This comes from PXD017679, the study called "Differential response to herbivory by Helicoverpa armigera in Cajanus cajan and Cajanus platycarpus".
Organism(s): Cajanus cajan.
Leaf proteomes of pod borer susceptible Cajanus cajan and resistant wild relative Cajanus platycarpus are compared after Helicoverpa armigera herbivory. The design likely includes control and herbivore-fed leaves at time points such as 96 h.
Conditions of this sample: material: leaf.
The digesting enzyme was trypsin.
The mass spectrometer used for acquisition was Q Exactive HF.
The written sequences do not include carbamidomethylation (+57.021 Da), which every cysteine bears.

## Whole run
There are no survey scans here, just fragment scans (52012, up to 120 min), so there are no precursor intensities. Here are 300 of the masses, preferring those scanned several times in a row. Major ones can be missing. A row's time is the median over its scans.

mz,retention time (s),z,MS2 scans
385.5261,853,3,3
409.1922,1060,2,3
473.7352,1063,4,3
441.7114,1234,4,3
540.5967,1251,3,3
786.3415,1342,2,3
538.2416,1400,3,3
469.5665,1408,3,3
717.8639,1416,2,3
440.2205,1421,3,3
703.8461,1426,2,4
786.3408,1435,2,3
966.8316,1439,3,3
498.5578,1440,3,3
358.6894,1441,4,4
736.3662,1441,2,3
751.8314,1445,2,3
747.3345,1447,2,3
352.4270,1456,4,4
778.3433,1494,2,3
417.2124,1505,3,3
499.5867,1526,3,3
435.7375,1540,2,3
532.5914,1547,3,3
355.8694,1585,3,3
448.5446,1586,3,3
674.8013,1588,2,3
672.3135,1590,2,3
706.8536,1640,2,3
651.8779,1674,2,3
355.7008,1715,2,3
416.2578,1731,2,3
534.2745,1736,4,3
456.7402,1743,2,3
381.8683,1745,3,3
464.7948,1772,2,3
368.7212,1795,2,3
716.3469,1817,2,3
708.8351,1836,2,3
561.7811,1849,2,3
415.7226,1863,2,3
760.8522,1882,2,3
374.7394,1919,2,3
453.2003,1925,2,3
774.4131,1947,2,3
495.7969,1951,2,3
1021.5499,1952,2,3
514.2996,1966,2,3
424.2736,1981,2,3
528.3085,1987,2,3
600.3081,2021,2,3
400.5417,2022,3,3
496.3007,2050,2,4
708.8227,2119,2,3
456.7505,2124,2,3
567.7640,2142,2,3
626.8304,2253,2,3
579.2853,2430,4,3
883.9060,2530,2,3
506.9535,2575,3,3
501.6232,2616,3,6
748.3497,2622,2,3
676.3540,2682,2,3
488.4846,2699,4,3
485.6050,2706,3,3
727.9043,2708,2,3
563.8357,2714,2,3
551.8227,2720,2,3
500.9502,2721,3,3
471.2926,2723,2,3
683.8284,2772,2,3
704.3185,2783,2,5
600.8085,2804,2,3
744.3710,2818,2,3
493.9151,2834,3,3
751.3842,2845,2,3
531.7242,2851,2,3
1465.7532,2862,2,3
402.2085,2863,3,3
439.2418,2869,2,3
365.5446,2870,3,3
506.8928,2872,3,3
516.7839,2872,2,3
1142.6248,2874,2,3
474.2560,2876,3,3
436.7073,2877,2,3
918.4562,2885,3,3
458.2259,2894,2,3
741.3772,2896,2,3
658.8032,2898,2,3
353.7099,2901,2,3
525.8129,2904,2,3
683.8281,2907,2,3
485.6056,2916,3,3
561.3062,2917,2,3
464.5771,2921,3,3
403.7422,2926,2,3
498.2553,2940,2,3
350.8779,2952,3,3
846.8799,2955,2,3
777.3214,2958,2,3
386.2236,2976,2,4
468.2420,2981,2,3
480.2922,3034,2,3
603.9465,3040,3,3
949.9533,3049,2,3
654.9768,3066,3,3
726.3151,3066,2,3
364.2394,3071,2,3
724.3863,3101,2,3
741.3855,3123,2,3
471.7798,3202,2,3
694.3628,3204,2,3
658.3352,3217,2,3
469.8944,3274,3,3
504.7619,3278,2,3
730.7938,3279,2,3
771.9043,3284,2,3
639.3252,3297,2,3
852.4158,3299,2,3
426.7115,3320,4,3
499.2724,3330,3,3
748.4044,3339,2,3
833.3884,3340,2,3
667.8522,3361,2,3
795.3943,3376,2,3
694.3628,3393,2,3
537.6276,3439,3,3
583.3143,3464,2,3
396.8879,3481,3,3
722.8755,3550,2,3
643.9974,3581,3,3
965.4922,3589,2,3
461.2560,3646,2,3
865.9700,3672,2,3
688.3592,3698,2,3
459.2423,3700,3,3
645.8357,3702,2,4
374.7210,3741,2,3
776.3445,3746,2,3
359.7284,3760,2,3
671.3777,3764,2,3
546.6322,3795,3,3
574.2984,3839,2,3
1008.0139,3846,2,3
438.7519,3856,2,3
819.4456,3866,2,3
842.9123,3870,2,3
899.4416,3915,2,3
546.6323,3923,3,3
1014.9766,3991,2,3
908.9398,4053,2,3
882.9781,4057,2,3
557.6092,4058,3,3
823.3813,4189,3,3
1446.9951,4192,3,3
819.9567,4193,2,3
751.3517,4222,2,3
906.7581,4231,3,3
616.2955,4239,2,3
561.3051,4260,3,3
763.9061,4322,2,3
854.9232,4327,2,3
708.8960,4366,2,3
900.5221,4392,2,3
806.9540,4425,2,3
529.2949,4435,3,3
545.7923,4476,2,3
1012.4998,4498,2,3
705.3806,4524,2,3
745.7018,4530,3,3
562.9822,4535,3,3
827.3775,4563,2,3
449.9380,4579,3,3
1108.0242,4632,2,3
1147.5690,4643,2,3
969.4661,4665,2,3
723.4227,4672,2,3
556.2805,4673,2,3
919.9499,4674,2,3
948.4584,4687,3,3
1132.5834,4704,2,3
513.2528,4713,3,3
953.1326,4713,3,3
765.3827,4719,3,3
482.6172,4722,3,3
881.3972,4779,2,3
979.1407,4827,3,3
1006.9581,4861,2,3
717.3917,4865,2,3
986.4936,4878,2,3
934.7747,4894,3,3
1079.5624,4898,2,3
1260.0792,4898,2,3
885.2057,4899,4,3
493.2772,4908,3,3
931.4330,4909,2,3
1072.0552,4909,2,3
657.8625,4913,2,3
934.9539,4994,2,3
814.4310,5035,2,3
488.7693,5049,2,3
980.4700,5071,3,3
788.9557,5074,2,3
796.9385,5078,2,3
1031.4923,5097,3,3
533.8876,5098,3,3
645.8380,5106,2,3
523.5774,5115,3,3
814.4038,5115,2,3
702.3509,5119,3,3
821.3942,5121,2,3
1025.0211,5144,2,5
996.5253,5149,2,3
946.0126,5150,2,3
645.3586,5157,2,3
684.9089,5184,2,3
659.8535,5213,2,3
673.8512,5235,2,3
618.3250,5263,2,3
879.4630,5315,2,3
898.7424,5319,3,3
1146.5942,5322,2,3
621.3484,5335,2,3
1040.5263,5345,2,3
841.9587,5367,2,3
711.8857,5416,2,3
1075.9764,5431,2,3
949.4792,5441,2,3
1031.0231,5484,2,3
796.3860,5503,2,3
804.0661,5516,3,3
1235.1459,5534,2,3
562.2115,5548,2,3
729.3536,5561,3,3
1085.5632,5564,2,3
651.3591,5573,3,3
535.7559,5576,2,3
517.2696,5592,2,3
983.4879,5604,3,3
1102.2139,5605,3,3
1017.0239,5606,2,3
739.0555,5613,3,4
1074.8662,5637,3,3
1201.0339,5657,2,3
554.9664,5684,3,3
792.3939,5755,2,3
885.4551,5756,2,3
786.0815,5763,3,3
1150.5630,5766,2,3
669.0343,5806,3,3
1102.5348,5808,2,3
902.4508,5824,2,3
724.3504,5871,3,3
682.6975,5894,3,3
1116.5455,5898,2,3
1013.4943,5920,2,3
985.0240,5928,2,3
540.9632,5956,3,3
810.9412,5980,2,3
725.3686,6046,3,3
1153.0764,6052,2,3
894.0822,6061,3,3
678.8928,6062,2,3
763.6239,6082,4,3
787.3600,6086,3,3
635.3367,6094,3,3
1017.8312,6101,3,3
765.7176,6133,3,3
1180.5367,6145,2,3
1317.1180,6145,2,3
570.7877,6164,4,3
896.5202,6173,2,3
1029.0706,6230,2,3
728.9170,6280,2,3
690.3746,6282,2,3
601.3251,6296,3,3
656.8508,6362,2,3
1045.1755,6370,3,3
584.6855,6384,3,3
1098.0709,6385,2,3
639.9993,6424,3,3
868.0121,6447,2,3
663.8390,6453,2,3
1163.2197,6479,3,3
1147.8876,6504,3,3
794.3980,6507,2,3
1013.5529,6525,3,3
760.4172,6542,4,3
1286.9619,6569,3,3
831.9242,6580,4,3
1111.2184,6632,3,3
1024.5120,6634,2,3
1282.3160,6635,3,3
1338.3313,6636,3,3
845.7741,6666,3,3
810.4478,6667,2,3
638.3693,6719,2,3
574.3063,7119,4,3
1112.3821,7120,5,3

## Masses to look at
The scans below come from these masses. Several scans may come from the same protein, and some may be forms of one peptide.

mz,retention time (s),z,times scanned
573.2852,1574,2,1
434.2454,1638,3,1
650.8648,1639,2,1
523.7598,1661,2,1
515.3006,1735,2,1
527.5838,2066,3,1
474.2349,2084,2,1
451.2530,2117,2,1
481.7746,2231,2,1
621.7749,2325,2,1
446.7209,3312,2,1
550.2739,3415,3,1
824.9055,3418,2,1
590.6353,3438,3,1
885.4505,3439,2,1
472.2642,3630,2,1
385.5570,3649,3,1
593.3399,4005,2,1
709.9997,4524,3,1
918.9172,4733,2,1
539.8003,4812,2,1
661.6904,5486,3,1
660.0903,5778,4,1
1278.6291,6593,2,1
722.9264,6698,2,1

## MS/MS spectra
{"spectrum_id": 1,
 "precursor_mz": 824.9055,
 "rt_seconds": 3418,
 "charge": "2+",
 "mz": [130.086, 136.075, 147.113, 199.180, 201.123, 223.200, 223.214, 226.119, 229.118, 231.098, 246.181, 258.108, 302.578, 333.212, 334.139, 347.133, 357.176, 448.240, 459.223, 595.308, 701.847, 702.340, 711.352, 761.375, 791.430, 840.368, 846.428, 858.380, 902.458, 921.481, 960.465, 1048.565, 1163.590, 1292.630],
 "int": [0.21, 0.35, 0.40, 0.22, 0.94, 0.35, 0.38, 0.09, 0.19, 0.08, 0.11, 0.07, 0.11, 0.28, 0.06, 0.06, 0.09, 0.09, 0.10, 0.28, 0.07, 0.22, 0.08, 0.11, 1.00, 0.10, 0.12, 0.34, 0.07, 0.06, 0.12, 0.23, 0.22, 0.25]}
Labelled peaks: 130.086 [y1-NH3], 147.113 [y1], 201.123 [a2], 229.118 [b2], 246.181 [y2], 258.108 [internal QE], 333.212 [y3], 357.176 [b3], 448.240 [y4], 459.223 [internal PVFD], 595.308 [y5], 701.847 [y12-H2O²⁺], 702.340 [y12-NH3²⁺], 791.430 [y7], 840.368 [b7-H2O], 858.380 [b7], 902.458 [y8-H2O], 1048.565 [y9], 1163.590 [y10], 1292.630 [y11]
Rank 1: DLQEDKEPVFDSVK
Estimated probability: 99%
Source protein: argininosuccinate lyase (KK1_009276, A0A151TST6)

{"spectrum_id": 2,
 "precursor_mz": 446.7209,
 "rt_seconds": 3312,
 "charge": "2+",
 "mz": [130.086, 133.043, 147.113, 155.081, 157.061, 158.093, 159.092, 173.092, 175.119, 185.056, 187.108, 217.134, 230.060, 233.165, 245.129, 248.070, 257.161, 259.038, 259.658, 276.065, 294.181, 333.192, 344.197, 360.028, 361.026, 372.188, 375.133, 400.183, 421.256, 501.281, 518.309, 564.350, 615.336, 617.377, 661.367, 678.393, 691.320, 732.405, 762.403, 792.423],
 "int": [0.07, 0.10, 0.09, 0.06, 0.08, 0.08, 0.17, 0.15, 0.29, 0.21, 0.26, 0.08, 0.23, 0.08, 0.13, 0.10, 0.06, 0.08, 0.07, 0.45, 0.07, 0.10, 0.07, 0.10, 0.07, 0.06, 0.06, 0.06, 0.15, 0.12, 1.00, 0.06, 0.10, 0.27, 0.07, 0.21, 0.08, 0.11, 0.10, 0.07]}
Labelled peaks: 133.043 [a1], 158.093 [y1-NH3], 175.119 [y1], 217.134 [internal PF-CO], 245.129 [internal PF], 248.070 [a2], 257.161 [y2-NH3], 259.658 [y4²⁺], 276.065 [b2], 344.197 [internal VPF], 375.133 [b3], 421.256 [y3], 501.281 [y4-NH3], 518.309 [y4], 617.377 [y5], 732.405 [y6]
Rank 1: CDVPFVR
Estimated probability: 99%
Source protein: glutamate--tRNA ligase (KK1_003859, A0A151SRX7)

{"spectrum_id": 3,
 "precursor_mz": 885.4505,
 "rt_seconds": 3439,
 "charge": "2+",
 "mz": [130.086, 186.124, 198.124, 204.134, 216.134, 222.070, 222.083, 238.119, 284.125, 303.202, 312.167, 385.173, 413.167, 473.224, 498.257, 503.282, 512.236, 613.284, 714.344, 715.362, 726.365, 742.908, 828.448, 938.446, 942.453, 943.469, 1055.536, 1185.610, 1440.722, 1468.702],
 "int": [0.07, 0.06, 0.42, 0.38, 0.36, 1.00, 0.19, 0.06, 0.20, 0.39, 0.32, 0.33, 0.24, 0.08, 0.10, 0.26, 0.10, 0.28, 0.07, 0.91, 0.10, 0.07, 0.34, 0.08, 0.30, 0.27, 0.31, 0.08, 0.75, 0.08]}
Labelled peaks: 130.086 [y1-NH3], 186.124 [y2-H2O], 198.124 [internal SK-H2O], 204.134 [y2], 216.134 [internal SK], 284.125 [internal PDA], 303.202 [y3], 312.167 [b4-H2O], 385.173 [internal PSAE], 413.167 [internal PDAE], 498.257 [internal PSAEI], 503.282 [y5], 512.236 [internal PDAEV], 613.284 [internal PSAEID], 714.344 [b8], 715.362 [y7], 828.448 [y8], 942.453 [b10], 943.469 [y9], 1055.536 [b11], 1185.610 [y11], 1440.722 [y14]
Rank 1: GGSKPSAEIDLPDAEVGK
Estimated probability: 99%
Source protein: glutamate--tRNA ligase (KK1_003859, A0A151SRX7)

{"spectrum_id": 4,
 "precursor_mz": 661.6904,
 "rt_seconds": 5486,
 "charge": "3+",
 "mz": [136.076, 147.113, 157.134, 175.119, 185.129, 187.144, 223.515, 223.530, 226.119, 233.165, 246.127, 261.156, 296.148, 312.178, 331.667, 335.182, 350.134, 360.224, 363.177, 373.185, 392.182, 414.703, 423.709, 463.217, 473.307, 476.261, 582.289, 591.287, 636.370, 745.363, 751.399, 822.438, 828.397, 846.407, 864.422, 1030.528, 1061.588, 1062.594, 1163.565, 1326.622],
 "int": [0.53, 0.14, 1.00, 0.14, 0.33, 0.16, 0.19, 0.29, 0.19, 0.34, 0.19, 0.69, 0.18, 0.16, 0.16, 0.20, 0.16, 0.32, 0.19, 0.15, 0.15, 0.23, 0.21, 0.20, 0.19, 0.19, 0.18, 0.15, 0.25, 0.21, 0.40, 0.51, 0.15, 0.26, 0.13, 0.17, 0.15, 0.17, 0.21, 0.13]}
Labelled peaks: 136.076 [immonium Y], 147.113 [y1], 157.134 [a2], 185.129 [b2], 226.119 [internal PAG], 261.156 [y2], 350.134 [internal ADY], 360.224 [y3], 363.177 [internal PAGH], 392.182 [internal DYL], 463.217 [internal LADY], 473.307 [y4], 476.261 [internal PAGHL], 591.287 [internal PAGHLD], 636.370 [y5], 751.399 [y6], 822.438 [y7], 1030.528 [b11-H2O]
Rank 1: ALPAGHLDATTLADYLVNK
Estimated probability: 90%
Source protein: argininosuccinate lyase (KK1_009276, A0A151TST6)

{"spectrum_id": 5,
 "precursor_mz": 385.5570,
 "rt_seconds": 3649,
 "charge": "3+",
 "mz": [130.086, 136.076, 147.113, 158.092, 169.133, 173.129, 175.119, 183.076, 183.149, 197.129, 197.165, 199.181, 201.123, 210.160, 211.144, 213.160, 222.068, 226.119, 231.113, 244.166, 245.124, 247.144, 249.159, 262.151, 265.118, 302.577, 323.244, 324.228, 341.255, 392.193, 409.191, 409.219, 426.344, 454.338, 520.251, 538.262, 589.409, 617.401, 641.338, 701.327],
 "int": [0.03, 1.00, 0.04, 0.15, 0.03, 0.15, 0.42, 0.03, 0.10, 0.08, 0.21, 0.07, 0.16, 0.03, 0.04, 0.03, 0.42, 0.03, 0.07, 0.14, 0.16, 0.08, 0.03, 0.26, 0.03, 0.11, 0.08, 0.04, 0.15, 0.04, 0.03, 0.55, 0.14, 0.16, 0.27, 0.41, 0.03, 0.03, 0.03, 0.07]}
Labelled peaks: 136.076 [immonium Y], 158.092 [y1-NH3], 175.119 [y1], 210.160 [b2-H2O], 211.144 [b2-NH3], 213.160 [internal VL], 245.124 [y2-NH3], 262.151 [y2], 323.244 [b3-H2O], 324.228 [b3-NH3], 341.255 [b3], 392.193 [y3-NH3], 409.219 [y3], 426.344 [a4], 454.338 [b4], 520.251 [y4-H2O], 538.262 [y4], 589.409 [a5], 617.401 [b5], 701.327 [y5]
Rank 1: KVLIYEFSR
Estimated probability: 99%
Source protein: glutamate--tRNA ligase (KK1_003859, A0A151SRX7)

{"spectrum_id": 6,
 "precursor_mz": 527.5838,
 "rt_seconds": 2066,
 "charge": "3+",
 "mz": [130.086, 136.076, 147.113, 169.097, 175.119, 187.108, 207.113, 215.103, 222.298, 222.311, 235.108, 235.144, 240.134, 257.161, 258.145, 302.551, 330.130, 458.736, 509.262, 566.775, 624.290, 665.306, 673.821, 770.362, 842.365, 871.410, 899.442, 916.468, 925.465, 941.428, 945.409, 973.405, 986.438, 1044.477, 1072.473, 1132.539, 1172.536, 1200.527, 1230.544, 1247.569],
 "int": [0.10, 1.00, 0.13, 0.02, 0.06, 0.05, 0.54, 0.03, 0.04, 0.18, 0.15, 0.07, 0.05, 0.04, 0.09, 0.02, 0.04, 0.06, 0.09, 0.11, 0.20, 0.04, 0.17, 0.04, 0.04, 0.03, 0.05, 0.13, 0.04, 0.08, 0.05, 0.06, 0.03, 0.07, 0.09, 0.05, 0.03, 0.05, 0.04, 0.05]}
Labelled peaks: 130.086 [y1-NH3], 136.076 [immonium Y], 147.113 [y1], 187.108 [internal VD-CO], 207.113 [a2], 215.103 [internal VD], 235.108 [b2], 257.161 [y2-H2O], 258.145 [y2-NH3], 330.130 [internal VDD], 458.736 [y7²⁺], 509.262 [y8²⁺], 566.775 [y9²⁺], 624.290 [y10²⁺], 665.306 [y11-NH3²⁺], 673.821 [y11²⁺], 770.362 [internal PREQMQ], 899.442 [y7-NH3], 916.468 [y7], 1132.539 [y9], 1230.544 [y10-NH3], 1247.569 [y10]
Rank 1: AYVDDTPREQMQK
Estimated probability: 99%
Source protein: glutamate--tRNA ligase (KK1_003859, A0A151SRX7)

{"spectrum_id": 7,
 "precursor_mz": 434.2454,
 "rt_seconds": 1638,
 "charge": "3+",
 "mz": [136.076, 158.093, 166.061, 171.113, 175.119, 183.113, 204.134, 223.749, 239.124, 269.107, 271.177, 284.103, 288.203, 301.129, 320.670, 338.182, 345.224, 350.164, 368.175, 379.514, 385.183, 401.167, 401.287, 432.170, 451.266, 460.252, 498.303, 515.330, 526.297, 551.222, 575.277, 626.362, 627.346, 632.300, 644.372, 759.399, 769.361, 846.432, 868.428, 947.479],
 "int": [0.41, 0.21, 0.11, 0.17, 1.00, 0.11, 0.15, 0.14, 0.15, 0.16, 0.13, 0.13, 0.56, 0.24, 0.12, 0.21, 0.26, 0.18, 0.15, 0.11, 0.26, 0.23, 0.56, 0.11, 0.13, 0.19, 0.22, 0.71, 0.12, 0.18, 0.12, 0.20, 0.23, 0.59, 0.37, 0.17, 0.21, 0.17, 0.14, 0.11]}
Labelled peaks: 158.093 [y1-NH3], 175.119 [y1], 271.177 [y2-NH3], 288.203 [y2], 320.670 [b6-NH3²⁺], 401.167 [internal PTSD], 401.287 [y3], 498.303 [y4-NH3], 515.330 [y4], 626.362 [y5-H2O], 627.346 [y5-NH3], 644.372 [y5], 759.399 [y6], 846.432 [y7], 947.479 [y8]
Rank 1: KKPTSDENLLR
Estimated probability: 99%
Source protein: Mitochondrial glycoprotein (KK1_038246, A0A151RDG8)
Apparently also in the isolation window: YHMVHGDDVAR (3+, m/z 433.87): 301.129 [b2], 345.224 [y3], 432.170 [b3], 460.252 [y4], 575.277 [y5], 632.300 [y6], 769.361 [y7], 868.428 [y8]

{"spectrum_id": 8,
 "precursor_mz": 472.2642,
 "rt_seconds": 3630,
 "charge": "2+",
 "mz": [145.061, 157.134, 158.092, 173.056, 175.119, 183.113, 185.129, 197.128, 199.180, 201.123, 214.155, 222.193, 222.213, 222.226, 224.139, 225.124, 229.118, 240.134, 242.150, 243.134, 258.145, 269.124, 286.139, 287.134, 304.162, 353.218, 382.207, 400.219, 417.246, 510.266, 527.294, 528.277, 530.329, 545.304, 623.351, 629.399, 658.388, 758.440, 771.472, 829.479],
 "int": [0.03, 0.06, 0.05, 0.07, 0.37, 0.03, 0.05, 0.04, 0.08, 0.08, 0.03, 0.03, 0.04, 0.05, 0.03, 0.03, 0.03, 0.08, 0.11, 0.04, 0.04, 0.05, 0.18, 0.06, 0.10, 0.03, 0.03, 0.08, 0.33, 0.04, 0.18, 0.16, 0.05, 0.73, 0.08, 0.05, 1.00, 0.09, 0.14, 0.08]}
Labelled peaks: 145.061 [a2], 158.092 [y1-NH3], 173.056 [b2], 175.119 [y1], 201.123 [internal DI-CO], 214.155 [internal LQ-CO], 225.124 [internal LE-H2O], 229.118 [internal DI], 242.150 [internal LQ], 243.134 [internal LE], 258.145 [a3], 286.139 [b3], 287.134 [y2-NH3], 304.162 [y2], 400.219 [y3-NH3], 417.246 [y3], 527.294 [y4-H2O], 528.277 [y4-NH3], 545.304 [y4], 658.388 [y5], 771.472 [y6]
Rank 1: GDILQLER
Estimated probability: 99%
Source protein: glutamate--tRNA ligase (KK1_003859, A0A151SRX7)

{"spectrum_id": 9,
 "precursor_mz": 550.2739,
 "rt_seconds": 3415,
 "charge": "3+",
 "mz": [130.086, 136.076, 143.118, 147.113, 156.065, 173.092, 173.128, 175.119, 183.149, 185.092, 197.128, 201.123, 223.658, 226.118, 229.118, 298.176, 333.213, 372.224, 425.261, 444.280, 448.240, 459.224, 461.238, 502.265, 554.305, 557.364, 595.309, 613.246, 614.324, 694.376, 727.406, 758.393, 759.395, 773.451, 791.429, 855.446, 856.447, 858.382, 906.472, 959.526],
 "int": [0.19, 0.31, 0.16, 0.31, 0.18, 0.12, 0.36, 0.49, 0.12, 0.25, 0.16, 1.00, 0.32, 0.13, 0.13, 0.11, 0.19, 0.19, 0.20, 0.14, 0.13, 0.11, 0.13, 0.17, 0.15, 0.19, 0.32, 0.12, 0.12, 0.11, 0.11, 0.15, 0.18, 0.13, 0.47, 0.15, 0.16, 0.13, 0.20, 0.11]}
Same neutral mass as scan 1, in a different charge state and at about the same time. Recurring here: scan 1's b2, b7, y1, y3, y4, y5 and y7.
Labelled peaks: 130.086 [y1-NH3], 147.113 [y1], 201.123 [a2], 229.118 [b2], 333.213 [y3], 448.240 [y4], 459.224 [internal PVFD], 595.309 [y5], 694.376 [y6], 758.393 [y13-H2O²⁺], 791.429 [y7], 858.382 [b7]
Rank 1: DLQEDKEPVFDSVK
Estimated probability: 99%
Source protein: argininosuccinate lyase (KK1_009276, A0A151TST6)

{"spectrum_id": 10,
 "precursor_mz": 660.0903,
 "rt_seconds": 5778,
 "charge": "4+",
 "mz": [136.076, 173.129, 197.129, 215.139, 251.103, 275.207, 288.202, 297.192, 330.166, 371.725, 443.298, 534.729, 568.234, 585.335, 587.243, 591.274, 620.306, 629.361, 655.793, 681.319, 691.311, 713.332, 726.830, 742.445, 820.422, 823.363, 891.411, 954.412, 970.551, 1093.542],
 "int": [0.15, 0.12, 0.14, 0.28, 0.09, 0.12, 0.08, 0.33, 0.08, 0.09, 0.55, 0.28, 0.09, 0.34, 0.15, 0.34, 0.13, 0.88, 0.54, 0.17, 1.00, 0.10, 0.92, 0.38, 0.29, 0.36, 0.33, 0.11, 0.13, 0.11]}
Labelled peaks: 197.129 [internal LT-H2O], 215.139 [internal LT], 275.207 [y2], 297.192 [internal PAK], 330.166 [internal LTD], 371.725 [y7²⁺], 443.298 [y4], 534.729 [b9²⁺], 587.243 [b5], 591.274 [b10²⁺], 629.361 [y6], 655.793 [b11²⁺], 691.311 [b12²⁺], 726.830 [b13²⁺], 742.445 [y7], 823.363 [b7], 891.411 [b16²⁺], 954.412 [b8], 970.551 [y9]
Rank 1: ADREDVHMNIEAALTDLIGEPAKK at M+1
Estimated probability: 99%
Source protein: argininosuccinate lyase (KK1_009276, A0A151TST6)

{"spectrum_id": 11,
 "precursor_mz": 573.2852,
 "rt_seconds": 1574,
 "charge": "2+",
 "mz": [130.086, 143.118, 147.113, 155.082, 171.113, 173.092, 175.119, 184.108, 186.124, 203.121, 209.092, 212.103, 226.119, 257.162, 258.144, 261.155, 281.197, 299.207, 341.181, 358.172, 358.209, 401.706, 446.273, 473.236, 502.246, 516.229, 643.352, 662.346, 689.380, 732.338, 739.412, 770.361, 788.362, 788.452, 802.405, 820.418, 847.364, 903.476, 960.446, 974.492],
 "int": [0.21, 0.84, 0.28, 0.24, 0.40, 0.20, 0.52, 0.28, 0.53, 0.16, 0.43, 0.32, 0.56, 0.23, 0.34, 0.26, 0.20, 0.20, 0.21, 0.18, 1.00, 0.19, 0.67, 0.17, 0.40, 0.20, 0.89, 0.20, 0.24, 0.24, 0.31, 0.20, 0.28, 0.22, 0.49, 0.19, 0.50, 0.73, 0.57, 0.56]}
Labelled peaks: 130.086 [y1-NH3], 147.113 [y1], 186.124 [b2], 261.155 [y2], 281.197 [b3-H2O], 299.207 [b3], 341.181 [y3-NH3], 358.209 [y3], 473.236 [y4], 732.338 [y6], 788.362 [b7], 847.364 [y7], 960.446 [y8]
Rank 1: GKLDMQDPNK
Estimated probability: 99%
Source protein: glutamate--tRNA ligase (KK1_003859, A0A151SRX7)

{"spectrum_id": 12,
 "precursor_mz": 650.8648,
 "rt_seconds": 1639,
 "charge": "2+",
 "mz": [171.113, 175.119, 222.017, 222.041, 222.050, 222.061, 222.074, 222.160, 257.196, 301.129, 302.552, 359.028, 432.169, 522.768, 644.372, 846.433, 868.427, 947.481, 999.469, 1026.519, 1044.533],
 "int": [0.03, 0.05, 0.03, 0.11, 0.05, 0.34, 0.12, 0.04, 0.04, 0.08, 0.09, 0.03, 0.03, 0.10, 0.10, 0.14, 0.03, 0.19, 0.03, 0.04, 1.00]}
Same neutral mass as scan 7, in a different charge state and at about the same time. The peaks in common include scan 7's y1, y5, y7 and y8.
Labelled peaks: 175.119 [y1], 257.196 [b2], 522.768 [y9²⁺], 644.372 [y5], 846.433 [y7], 947.481 [y8], 1026.519 [y9-H2O], 1044.533 [y9]
Rank 1: KKPTSDENLLR
Estimated probability: 99%
Source protein: Mitochondrial glycoprotein (KK1_038246, A0A151RDG8)

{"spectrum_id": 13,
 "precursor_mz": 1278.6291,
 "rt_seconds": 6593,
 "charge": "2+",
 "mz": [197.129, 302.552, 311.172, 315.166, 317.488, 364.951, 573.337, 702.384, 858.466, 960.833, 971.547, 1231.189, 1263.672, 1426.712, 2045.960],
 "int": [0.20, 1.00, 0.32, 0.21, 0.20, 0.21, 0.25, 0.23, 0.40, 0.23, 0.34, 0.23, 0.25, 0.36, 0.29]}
Labelled peaks: 197.129 [internal PV], 311.172 [internal NPV], 315.166 [b3], 573.337 [y5], 702.384 [y6], 858.466 [y8], 971.547 [y9], 1263.672 [y11], 1426.712 [y12], 2045.960 [y17]
Rank 1: SINPVFEEDVYEYLGVENAIQK
Estimated probability: 90%
Source protein: argininosuccinate lyase (KK1_009276, A0A151TST6)

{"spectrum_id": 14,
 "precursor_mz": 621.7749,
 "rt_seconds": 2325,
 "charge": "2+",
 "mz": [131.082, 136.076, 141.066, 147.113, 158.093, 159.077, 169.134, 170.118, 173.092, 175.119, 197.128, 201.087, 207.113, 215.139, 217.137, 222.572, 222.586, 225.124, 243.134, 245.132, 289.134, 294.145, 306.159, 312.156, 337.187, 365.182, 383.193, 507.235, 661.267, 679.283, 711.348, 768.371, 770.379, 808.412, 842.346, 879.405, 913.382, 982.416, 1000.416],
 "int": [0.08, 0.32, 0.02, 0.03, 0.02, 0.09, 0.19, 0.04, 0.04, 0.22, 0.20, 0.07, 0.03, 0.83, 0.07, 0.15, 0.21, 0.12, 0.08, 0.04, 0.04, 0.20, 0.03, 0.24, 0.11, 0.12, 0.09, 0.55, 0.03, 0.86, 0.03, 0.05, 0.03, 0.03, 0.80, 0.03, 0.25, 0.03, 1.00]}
Labelled peaks: 131.082 [internal SA-CO], 136.076 [immonium Y], 141.066 [internal SA-H2O], 158.093 [y1-NH3], 159.077 [internal SA], 175.119 [y1], 215.139 [a2], 225.124 [b2-H2O], 243.134 [b2], 289.134 [y2-NH3], 306.159 [y2], 312.156 [b3-H2O], 383.193 [b4-H2O], 507.235 [y4], 661.267 [y6-H2O], 679.283 [y6], 842.346 [y7], 913.382 [y8], 1000.416 [y9]
Rank 1: EISAYGDSNMR
Estimated probability: 99%
Source protein: glutamate--tRNA ligase (KK1_003859, A0A151SRX7)

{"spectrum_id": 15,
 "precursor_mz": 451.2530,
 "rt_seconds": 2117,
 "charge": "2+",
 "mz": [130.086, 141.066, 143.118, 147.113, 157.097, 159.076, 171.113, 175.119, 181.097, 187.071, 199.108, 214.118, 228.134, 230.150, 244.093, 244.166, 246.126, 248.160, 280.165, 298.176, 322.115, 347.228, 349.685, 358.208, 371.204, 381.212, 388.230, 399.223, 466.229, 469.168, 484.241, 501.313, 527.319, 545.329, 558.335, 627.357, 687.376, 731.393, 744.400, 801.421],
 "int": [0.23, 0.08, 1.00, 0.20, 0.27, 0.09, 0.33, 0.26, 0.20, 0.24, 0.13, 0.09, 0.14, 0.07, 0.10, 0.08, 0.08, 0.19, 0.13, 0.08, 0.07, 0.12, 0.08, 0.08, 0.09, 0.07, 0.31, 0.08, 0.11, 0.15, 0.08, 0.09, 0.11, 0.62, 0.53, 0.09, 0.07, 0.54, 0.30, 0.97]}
Labelled peaks: 130.086 [y1-NH3], 143.118 [a2], 147.113 [y1], 159.076 [internal GE-CO], 171.113 [b2], 181.097 [internal PT-H2O], 187.071 [internal GE], 199.108 [internal PT], 228.134 [b3], 230.150 [y2-H2O], 248.160 [y2], 280.165 [internal PTV-H2O], 298.176 [internal PTV], 347.228 [y3], 399.223 [internal PTVT], 527.319 [y5-H2O], 545.329 [y5], 731.393 [y7]
Rank 1: GLGEPTVTK
Estimated probability: 99%
Source protein: glutamate--tRNA ligase (KK1_003859, A0A151SRX7)

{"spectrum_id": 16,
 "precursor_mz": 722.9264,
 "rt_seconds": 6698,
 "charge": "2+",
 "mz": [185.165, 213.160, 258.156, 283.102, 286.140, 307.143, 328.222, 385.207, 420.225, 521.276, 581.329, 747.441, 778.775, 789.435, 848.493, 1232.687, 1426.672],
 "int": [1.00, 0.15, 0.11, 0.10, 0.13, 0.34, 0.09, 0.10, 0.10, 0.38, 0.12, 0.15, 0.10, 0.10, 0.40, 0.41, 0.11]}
Labelled peaks: 185.165 [a2], 213.160 [b2], 286.140 [internal IGD], 307.143 [y2], 328.222 [internal TLL], 385.207 [b4], 420.225 [y3], 521.276 [y4], 747.441 [y6], 848.493 [y7], 1232.687 [y11]
Rank 1: VIGDLVTLLTLCK
Estimated probability: 99%
Source protein: argininosuccinate lyase (KK1_009276, A0A151TST6)

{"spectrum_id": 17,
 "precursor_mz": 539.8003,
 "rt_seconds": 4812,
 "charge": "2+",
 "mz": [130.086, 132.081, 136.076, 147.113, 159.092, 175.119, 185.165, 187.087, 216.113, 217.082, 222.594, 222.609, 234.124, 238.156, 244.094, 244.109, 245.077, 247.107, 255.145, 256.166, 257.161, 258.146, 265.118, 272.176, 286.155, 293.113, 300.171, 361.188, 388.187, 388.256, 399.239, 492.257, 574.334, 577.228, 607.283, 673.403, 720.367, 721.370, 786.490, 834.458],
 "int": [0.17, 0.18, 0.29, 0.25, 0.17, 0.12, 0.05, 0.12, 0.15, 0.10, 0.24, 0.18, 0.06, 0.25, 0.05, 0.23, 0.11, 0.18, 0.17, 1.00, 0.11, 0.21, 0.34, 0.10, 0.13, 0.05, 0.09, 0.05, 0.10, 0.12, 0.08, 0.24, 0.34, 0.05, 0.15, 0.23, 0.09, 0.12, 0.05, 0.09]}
Labelled peaks: 130.086 [y1-NH3], 136.076 [immonium Y], 147.113 [y1], 159.092 [immonium W], 257.161 [y2-H2O], 258.146 [y2-NH3], 265.118 [a2], 293.113 [b2], 388.187 [b3-H2O], 388.256 [y3], 399.239 [internal LVW], 574.334 [y4], 673.403 [y5], 786.490 [y6]
Rank 1: EYLVWLQK
Estimated probability: 99%
Source protein: Mitochondrial glycoprotein (KK1_038246, A0A151RDG8)

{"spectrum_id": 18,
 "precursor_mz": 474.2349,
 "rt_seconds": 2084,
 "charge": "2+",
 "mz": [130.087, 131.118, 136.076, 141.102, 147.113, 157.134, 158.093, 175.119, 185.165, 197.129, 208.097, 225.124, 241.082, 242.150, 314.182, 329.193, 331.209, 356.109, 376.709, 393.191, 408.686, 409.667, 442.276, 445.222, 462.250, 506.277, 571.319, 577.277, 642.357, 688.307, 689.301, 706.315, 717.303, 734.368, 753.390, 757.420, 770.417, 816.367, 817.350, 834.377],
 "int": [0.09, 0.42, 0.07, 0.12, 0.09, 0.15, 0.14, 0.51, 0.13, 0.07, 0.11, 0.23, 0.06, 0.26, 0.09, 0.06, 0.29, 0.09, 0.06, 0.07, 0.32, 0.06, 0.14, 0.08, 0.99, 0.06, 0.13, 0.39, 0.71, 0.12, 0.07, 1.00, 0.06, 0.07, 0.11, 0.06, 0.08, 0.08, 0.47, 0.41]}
Labelled peaks: 158.093 [y1-NH3], 175.119 [y1], 225.124 [b2-NH3], 242.150 [b2], 314.182 [y3-NH3], 331.209 [y3], 408.686 [y7-H2O²⁺], 445.222 [y4-NH3], 462.250 [y4], 577.277 [y5], 688.307 [y6-H2O], 706.315 [y6], 816.367 [y7-H2O], 817.350 [y7-NH3], 834.377 [y7]
Rank 1: IQEDMGVR
Estimated probability: 99%
Source protein: glutamate--tRNA ligase (KK1_003859, A0A151SRX7)

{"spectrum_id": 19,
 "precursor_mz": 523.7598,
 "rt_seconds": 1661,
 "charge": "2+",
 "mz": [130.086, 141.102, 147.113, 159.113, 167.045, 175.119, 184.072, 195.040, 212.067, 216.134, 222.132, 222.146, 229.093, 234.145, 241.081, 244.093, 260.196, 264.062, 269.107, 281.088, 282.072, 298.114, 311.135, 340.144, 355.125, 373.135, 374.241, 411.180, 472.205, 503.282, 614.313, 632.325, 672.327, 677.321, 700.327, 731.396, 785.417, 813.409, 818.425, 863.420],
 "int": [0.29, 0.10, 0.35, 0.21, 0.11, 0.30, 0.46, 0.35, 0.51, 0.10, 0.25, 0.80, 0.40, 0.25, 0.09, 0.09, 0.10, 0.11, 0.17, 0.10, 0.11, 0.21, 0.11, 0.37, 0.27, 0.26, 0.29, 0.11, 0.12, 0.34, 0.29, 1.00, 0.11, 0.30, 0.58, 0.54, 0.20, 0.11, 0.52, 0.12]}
Labelled peaks: 130.086 [y1-NH3], 147.113 [y1], 212.067 [b2-NH3], 229.093 [b2], 244.093 [internal EN], 260.196 [y2], 298.114 [b3-H2O], 355.125 [internal EEN-H2O], 373.135 [internal EEN], 374.241 [y3], 472.205 [internal VEEN], 503.282 [y4], 614.313 [y5-H2O], 632.325 [y5], 731.396 [y6], 818.425 [y7]
Rank 1: NNSVEENIK
Estimated probability: 99%
Source protein: glutamate--tRNA ligase (KK1_003859, A0A151SRX7)

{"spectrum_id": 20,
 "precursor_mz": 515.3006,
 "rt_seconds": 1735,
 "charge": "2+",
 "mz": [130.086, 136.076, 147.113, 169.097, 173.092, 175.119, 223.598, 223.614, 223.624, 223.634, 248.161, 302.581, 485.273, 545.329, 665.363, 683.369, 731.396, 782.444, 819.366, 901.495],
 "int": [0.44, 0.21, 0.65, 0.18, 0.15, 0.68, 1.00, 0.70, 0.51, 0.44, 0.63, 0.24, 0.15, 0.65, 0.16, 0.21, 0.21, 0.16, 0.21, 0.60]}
Compared with scan 15, this peptide measures about 128.10 Da heavier. Shared peaks include scan 15's y1, y2, y5 and y7.
Labelled peaks: 130.086 [y1-NH3], 147.113 [y1], 169.097 [b2-NH3], 248.161 [y2], 485.273 [b5], 545.329 [y5], 665.363 [b7-H2O], 683.369 [b7], 731.396 [y7], 782.444 [b8], 901.495 [y9]
Rank 1: KGLGEPTVTK
Estimated probability: 99%
Source protein: glutamate--tRNA ligase (KK1_003859, A0A151SRX7)

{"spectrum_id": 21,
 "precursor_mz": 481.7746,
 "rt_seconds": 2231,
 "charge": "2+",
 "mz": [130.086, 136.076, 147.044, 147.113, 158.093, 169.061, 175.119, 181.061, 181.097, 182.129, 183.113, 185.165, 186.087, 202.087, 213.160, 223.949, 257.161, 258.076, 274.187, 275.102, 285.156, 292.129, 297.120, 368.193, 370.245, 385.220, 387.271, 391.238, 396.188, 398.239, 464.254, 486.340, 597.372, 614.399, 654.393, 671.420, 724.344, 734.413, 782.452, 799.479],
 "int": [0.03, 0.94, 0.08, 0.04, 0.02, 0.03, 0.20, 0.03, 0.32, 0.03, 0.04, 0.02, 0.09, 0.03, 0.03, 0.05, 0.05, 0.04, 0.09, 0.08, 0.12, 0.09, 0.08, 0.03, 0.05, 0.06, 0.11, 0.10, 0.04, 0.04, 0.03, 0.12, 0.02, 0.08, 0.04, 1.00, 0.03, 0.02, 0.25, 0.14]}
Labelled peaks: 136.076 [immonium Y], 158.093 [y1-NH3], 175.119 [y1], 185.165 [internal VI-CO], 186.087 [internal QG], 213.160 [internal VI], 257.161 [y2-NH3], 274.187 [y2], 275.102 [b2-NH3], 285.156 [internal GQV], 292.129 [b2], 370.245 [y3-NH3], 387.271 [y3], 398.239 [internal GQVI], 486.340 [y4], 597.372 [y5-NH3], 614.399 [y5], 654.393 [y6-NH3], 671.420 [y6], 782.452 [y7-NH3], 799.479 [y7]
Rank 1: YQGQVIVR
Estimated probability: 99%
Source protein: glutamate--tRNA ligase (KK1_003859, A0A151SRX7)

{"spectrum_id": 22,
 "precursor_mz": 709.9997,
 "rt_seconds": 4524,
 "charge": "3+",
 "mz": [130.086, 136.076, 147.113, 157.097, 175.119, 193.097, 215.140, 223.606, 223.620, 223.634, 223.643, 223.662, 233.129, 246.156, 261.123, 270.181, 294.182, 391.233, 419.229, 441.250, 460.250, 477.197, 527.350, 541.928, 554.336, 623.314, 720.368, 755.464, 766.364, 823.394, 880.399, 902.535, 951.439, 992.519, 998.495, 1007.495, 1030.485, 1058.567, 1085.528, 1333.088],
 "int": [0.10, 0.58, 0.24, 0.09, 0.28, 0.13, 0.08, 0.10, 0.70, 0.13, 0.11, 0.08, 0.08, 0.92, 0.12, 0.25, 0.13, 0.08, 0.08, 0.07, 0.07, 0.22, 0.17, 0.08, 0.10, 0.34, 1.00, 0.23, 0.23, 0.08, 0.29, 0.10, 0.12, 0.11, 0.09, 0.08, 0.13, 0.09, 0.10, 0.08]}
Labelled peaks: 136.076 [immonium Y], 175.119 [y1], 233.129 [internal YP-CO], 246.156 [y2], 261.123 [internal YP], 391.233 [b3], 460.250 [y4], 477.197 [internal PTYD], 623.314 [y5], 720.368 [y6], 880.399 [y7], 951.439 [y8], 1030.485 [b8]
Rank 1: YKVYPTYDFACPYVDAR
Estimated probability: 99%
Source protein: glutamate--tRNA ligase (KK1_003859, A0A151SRX7)

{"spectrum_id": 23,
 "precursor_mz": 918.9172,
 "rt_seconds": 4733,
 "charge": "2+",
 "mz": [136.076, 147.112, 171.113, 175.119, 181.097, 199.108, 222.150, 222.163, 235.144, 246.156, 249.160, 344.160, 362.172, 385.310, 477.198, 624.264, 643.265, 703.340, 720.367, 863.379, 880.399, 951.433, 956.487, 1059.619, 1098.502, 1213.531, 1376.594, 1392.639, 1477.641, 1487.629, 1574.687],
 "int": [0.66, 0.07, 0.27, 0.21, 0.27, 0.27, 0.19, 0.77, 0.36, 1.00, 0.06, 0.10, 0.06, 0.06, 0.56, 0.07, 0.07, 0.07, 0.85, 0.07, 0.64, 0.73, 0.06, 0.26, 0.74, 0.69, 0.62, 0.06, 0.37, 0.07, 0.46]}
Relative to scan 22, the neutral mass is about 291.16 Da lighter. The peaks in common include scan 22's y1, y2, y6, y7 and y8.
Labelled peaks: 136.076 [immonium Y], 171.113 [internal PT-CO], 175.119 [y1], 181.097 [internal PT-H2O], 199.108 [internal PT], 235.144 [a2], 246.156 [y2], 344.160 [y3-NH3], 362.172 [internal YPT], 477.198 [internal PTYD], 624.264 [internal PTYDF], 703.340 [y6-NH3], 720.367 [y6], 863.379 [y7-NH3], 880.399 [y7], 951.433 [y8], 1098.502 [y9], 1213.531 [y10], 1376.594 [y11], 1477.641 [y12], 1574.687 [y13]
Rank 1: VYPTYDFACPYVDAR
Estimated probability: 99%
Source protein: glutamate--tRNA ligase (KK1_003859, A0A151SRX7)

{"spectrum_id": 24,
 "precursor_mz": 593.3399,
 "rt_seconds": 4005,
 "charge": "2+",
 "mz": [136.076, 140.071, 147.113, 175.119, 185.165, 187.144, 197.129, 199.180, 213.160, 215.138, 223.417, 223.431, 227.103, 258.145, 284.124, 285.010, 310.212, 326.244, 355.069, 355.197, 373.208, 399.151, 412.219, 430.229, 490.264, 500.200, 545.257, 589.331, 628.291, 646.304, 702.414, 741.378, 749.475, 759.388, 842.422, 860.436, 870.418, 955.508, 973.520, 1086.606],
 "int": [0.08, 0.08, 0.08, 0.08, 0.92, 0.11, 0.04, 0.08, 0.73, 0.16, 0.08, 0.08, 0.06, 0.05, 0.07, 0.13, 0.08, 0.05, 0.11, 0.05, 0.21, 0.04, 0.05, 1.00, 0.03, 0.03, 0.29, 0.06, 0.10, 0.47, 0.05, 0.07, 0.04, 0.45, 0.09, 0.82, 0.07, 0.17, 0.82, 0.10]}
Labelled peaks: 147.113 [y1], 185.165 [a2], 187.144 [internal LT-CO], 197.129 [internal LT-H2O], 213.160 [b2], 215.138 [internal LT], 227.103 [internal PE], 258.145 [y2-H2O], 284.124 [internal GPE], 326.244 [b3], 355.197 [y3-H2O], 373.208 [y3], 399.151 [internal DGPE], 412.219 [y4-H2O], 430.229 [y4], 545.257 [y5], 628.291 [y6-H2O], 646.304 [y6], 741.378 [y7-H2O], 759.388 [y7], 842.422 [y8-H2O], 860.436 [y8], 955.508 [y9-H2O], 973.520 [y9], 1086.606 [y10]
Rank 1: VLLTLTDGPEK
Estimated probability: 99%
Source protein: glutamate--tRNA ligase (KK1_003859, A0A151SRX7)

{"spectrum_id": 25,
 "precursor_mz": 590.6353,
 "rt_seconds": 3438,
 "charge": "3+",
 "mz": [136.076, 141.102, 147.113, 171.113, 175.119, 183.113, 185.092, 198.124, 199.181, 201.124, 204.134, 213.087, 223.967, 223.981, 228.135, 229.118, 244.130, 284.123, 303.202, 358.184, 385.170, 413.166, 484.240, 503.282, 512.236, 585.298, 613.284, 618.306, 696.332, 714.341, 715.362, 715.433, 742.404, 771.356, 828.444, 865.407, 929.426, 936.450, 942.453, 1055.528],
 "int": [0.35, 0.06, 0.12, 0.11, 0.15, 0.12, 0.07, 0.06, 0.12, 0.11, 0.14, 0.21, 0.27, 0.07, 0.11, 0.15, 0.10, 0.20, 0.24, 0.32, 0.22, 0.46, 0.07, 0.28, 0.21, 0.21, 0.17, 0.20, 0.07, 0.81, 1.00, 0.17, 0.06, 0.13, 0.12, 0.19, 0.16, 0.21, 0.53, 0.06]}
The same neutral mass as scan 3, in a different charge state and at about the same time. Shared peaks include that scan's b8, b10, b11, y2, y3, y5, y7 and y8.
Labelled peaks: 147.113 [y1], 185.092 [internal PS], 201.124 [internal ID-CO], 204.134 [y2], 213.087 [internal PD], 229.118 [internal ID], 284.123 [internal PDA], 303.202 [y3], 358.184 [y7²⁺], 385.170 [internal PSAE], 413.166 [internal PDAE], 503.282 [y5], 512.236 [internal PDAEV], 585.298 [b7], 613.284 [internal PSAEID], 618.306 [y6], 696.332 [b8-H2O], 714.341 [b8], 715.362 [y7], 828.444 [y8], 942.453 [b10], 1055.528 [b11]
Rank 1: GGSKPSAEIDLPDAEVGK
Estimated probability: 99%
Source protein: glutamate--tRNA ligase (KK1_003859, A0A151SRX7)

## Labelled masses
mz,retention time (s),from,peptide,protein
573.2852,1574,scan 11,GKLDMQDPNK,glutamate--tRNA ligase (A0A151SRX7)
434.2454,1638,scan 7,KKPTSDENLLR,Mitochondrial glycoprotein (A0A151RDG8)
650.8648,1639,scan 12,KKPTSDENLLR,Mitochondrial glycoprotein (A0A151RDG8)
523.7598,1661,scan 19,NNSVEENIK,glutamate--tRNA ligase (A0A151SRX7)
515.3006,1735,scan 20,KGLGEPTVTK,glutamate--tRNA ligase (A0A151SRX7)
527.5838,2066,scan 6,AYVDDTPREQMQK,glutamate--tRNA ligase (A0A151SRX7)
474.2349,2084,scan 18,IQEDMGVR,glutamate--tRNA ligase (A0A151SRX7)
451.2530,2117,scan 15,GLGEPTVTK,glutamate--tRNA ligase (A0A151SRX7)
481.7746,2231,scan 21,YQGQVIVR,glutamate--tRNA ligase (A0A151SRX7)
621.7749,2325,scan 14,EISAYGDSNMR,glutamate--tRNA ligase (A0A151SRX7)
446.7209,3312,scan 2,CDVPFVR,glutamate--tRNA ligase (A0A151SRX7)
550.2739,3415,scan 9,DLQEDKEPVFDSVK,argininosuccinate lyase (A0A151TST6)
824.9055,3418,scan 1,DLQEDKEPVFDSVK,argininosuccinate lyase (A0A151TST6)
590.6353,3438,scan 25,GGSKPSAEIDLPDAEVGK,glutamate--tRNA ligase (A0A151SRX7)
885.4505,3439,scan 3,GGSKPSAEIDLPDAEVGK,glutamate--tRNA ligase (A0A151SRX7)
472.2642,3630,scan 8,GDILQLER,glutamate--tRNA ligase (A0A151SRX7)
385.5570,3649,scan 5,KVLIYEFSR,glutamate--tRNA ligase (A0A151SRX7)
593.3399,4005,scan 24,VLLTLTDGPEK,glutamate--tRNA ligase (A0A151SRX7)
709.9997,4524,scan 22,YKVYPTYDFACPYVDAR,glutamate--tRNA ligase (A0A151SRX7)
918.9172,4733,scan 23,VYPTYDFACPYVDAR,glutamate--tRNA ligase (A0A151SRX7)
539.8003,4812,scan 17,EYLVWLQK,Mitochondrial glycoprotein (A0A151RDG8)
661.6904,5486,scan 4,ALPAGHLDATTLADYLVNK,argininosuccinate lyase (A0A151TST6)
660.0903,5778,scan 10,ADREDVHMNIEAALTDLIGEPAKK at M+1,argininosuccinate lyase (A0A151TST6)
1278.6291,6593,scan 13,SINPVFEEDVYEYLGVENAIQK,argininosuccinate lyase (A0A151TST6)
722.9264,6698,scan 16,VIGDLVTLLTLCK,argininosuccinate lyase (A0A151TST6)

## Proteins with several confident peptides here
- Scans 1, 4, 9, 10, 13 and 16: 5 peptides of argininosuccinate lyase (KK1_009276, A0A151TST6). These scans cover residues 104-127, 324-336, 345-358, 384-402 and 437-458 of its 484 residues.
- Scans 2, 3, 5, 6, 8, 11, 14, 15, 18, 19, 20, 21, 22, 23, 24 and 25: 15 peptides of glutamate--tRNA ligase (KK1_003859, A0A151SRX7). These scans cover residues 171-180, 204-221, 252-259, 313-325, 337-345, 364-373, 395-411, 433-449, 540-550, 676-686, 691-698 and 704-710 of its 727 residues.
- Scans 7, 12 and 17: 2 peptides of Mitochondrial glycoprotein (KK1_038246, A0A151RDG8). These scans cover residues 61-71 and 239-246 of its 253 residues.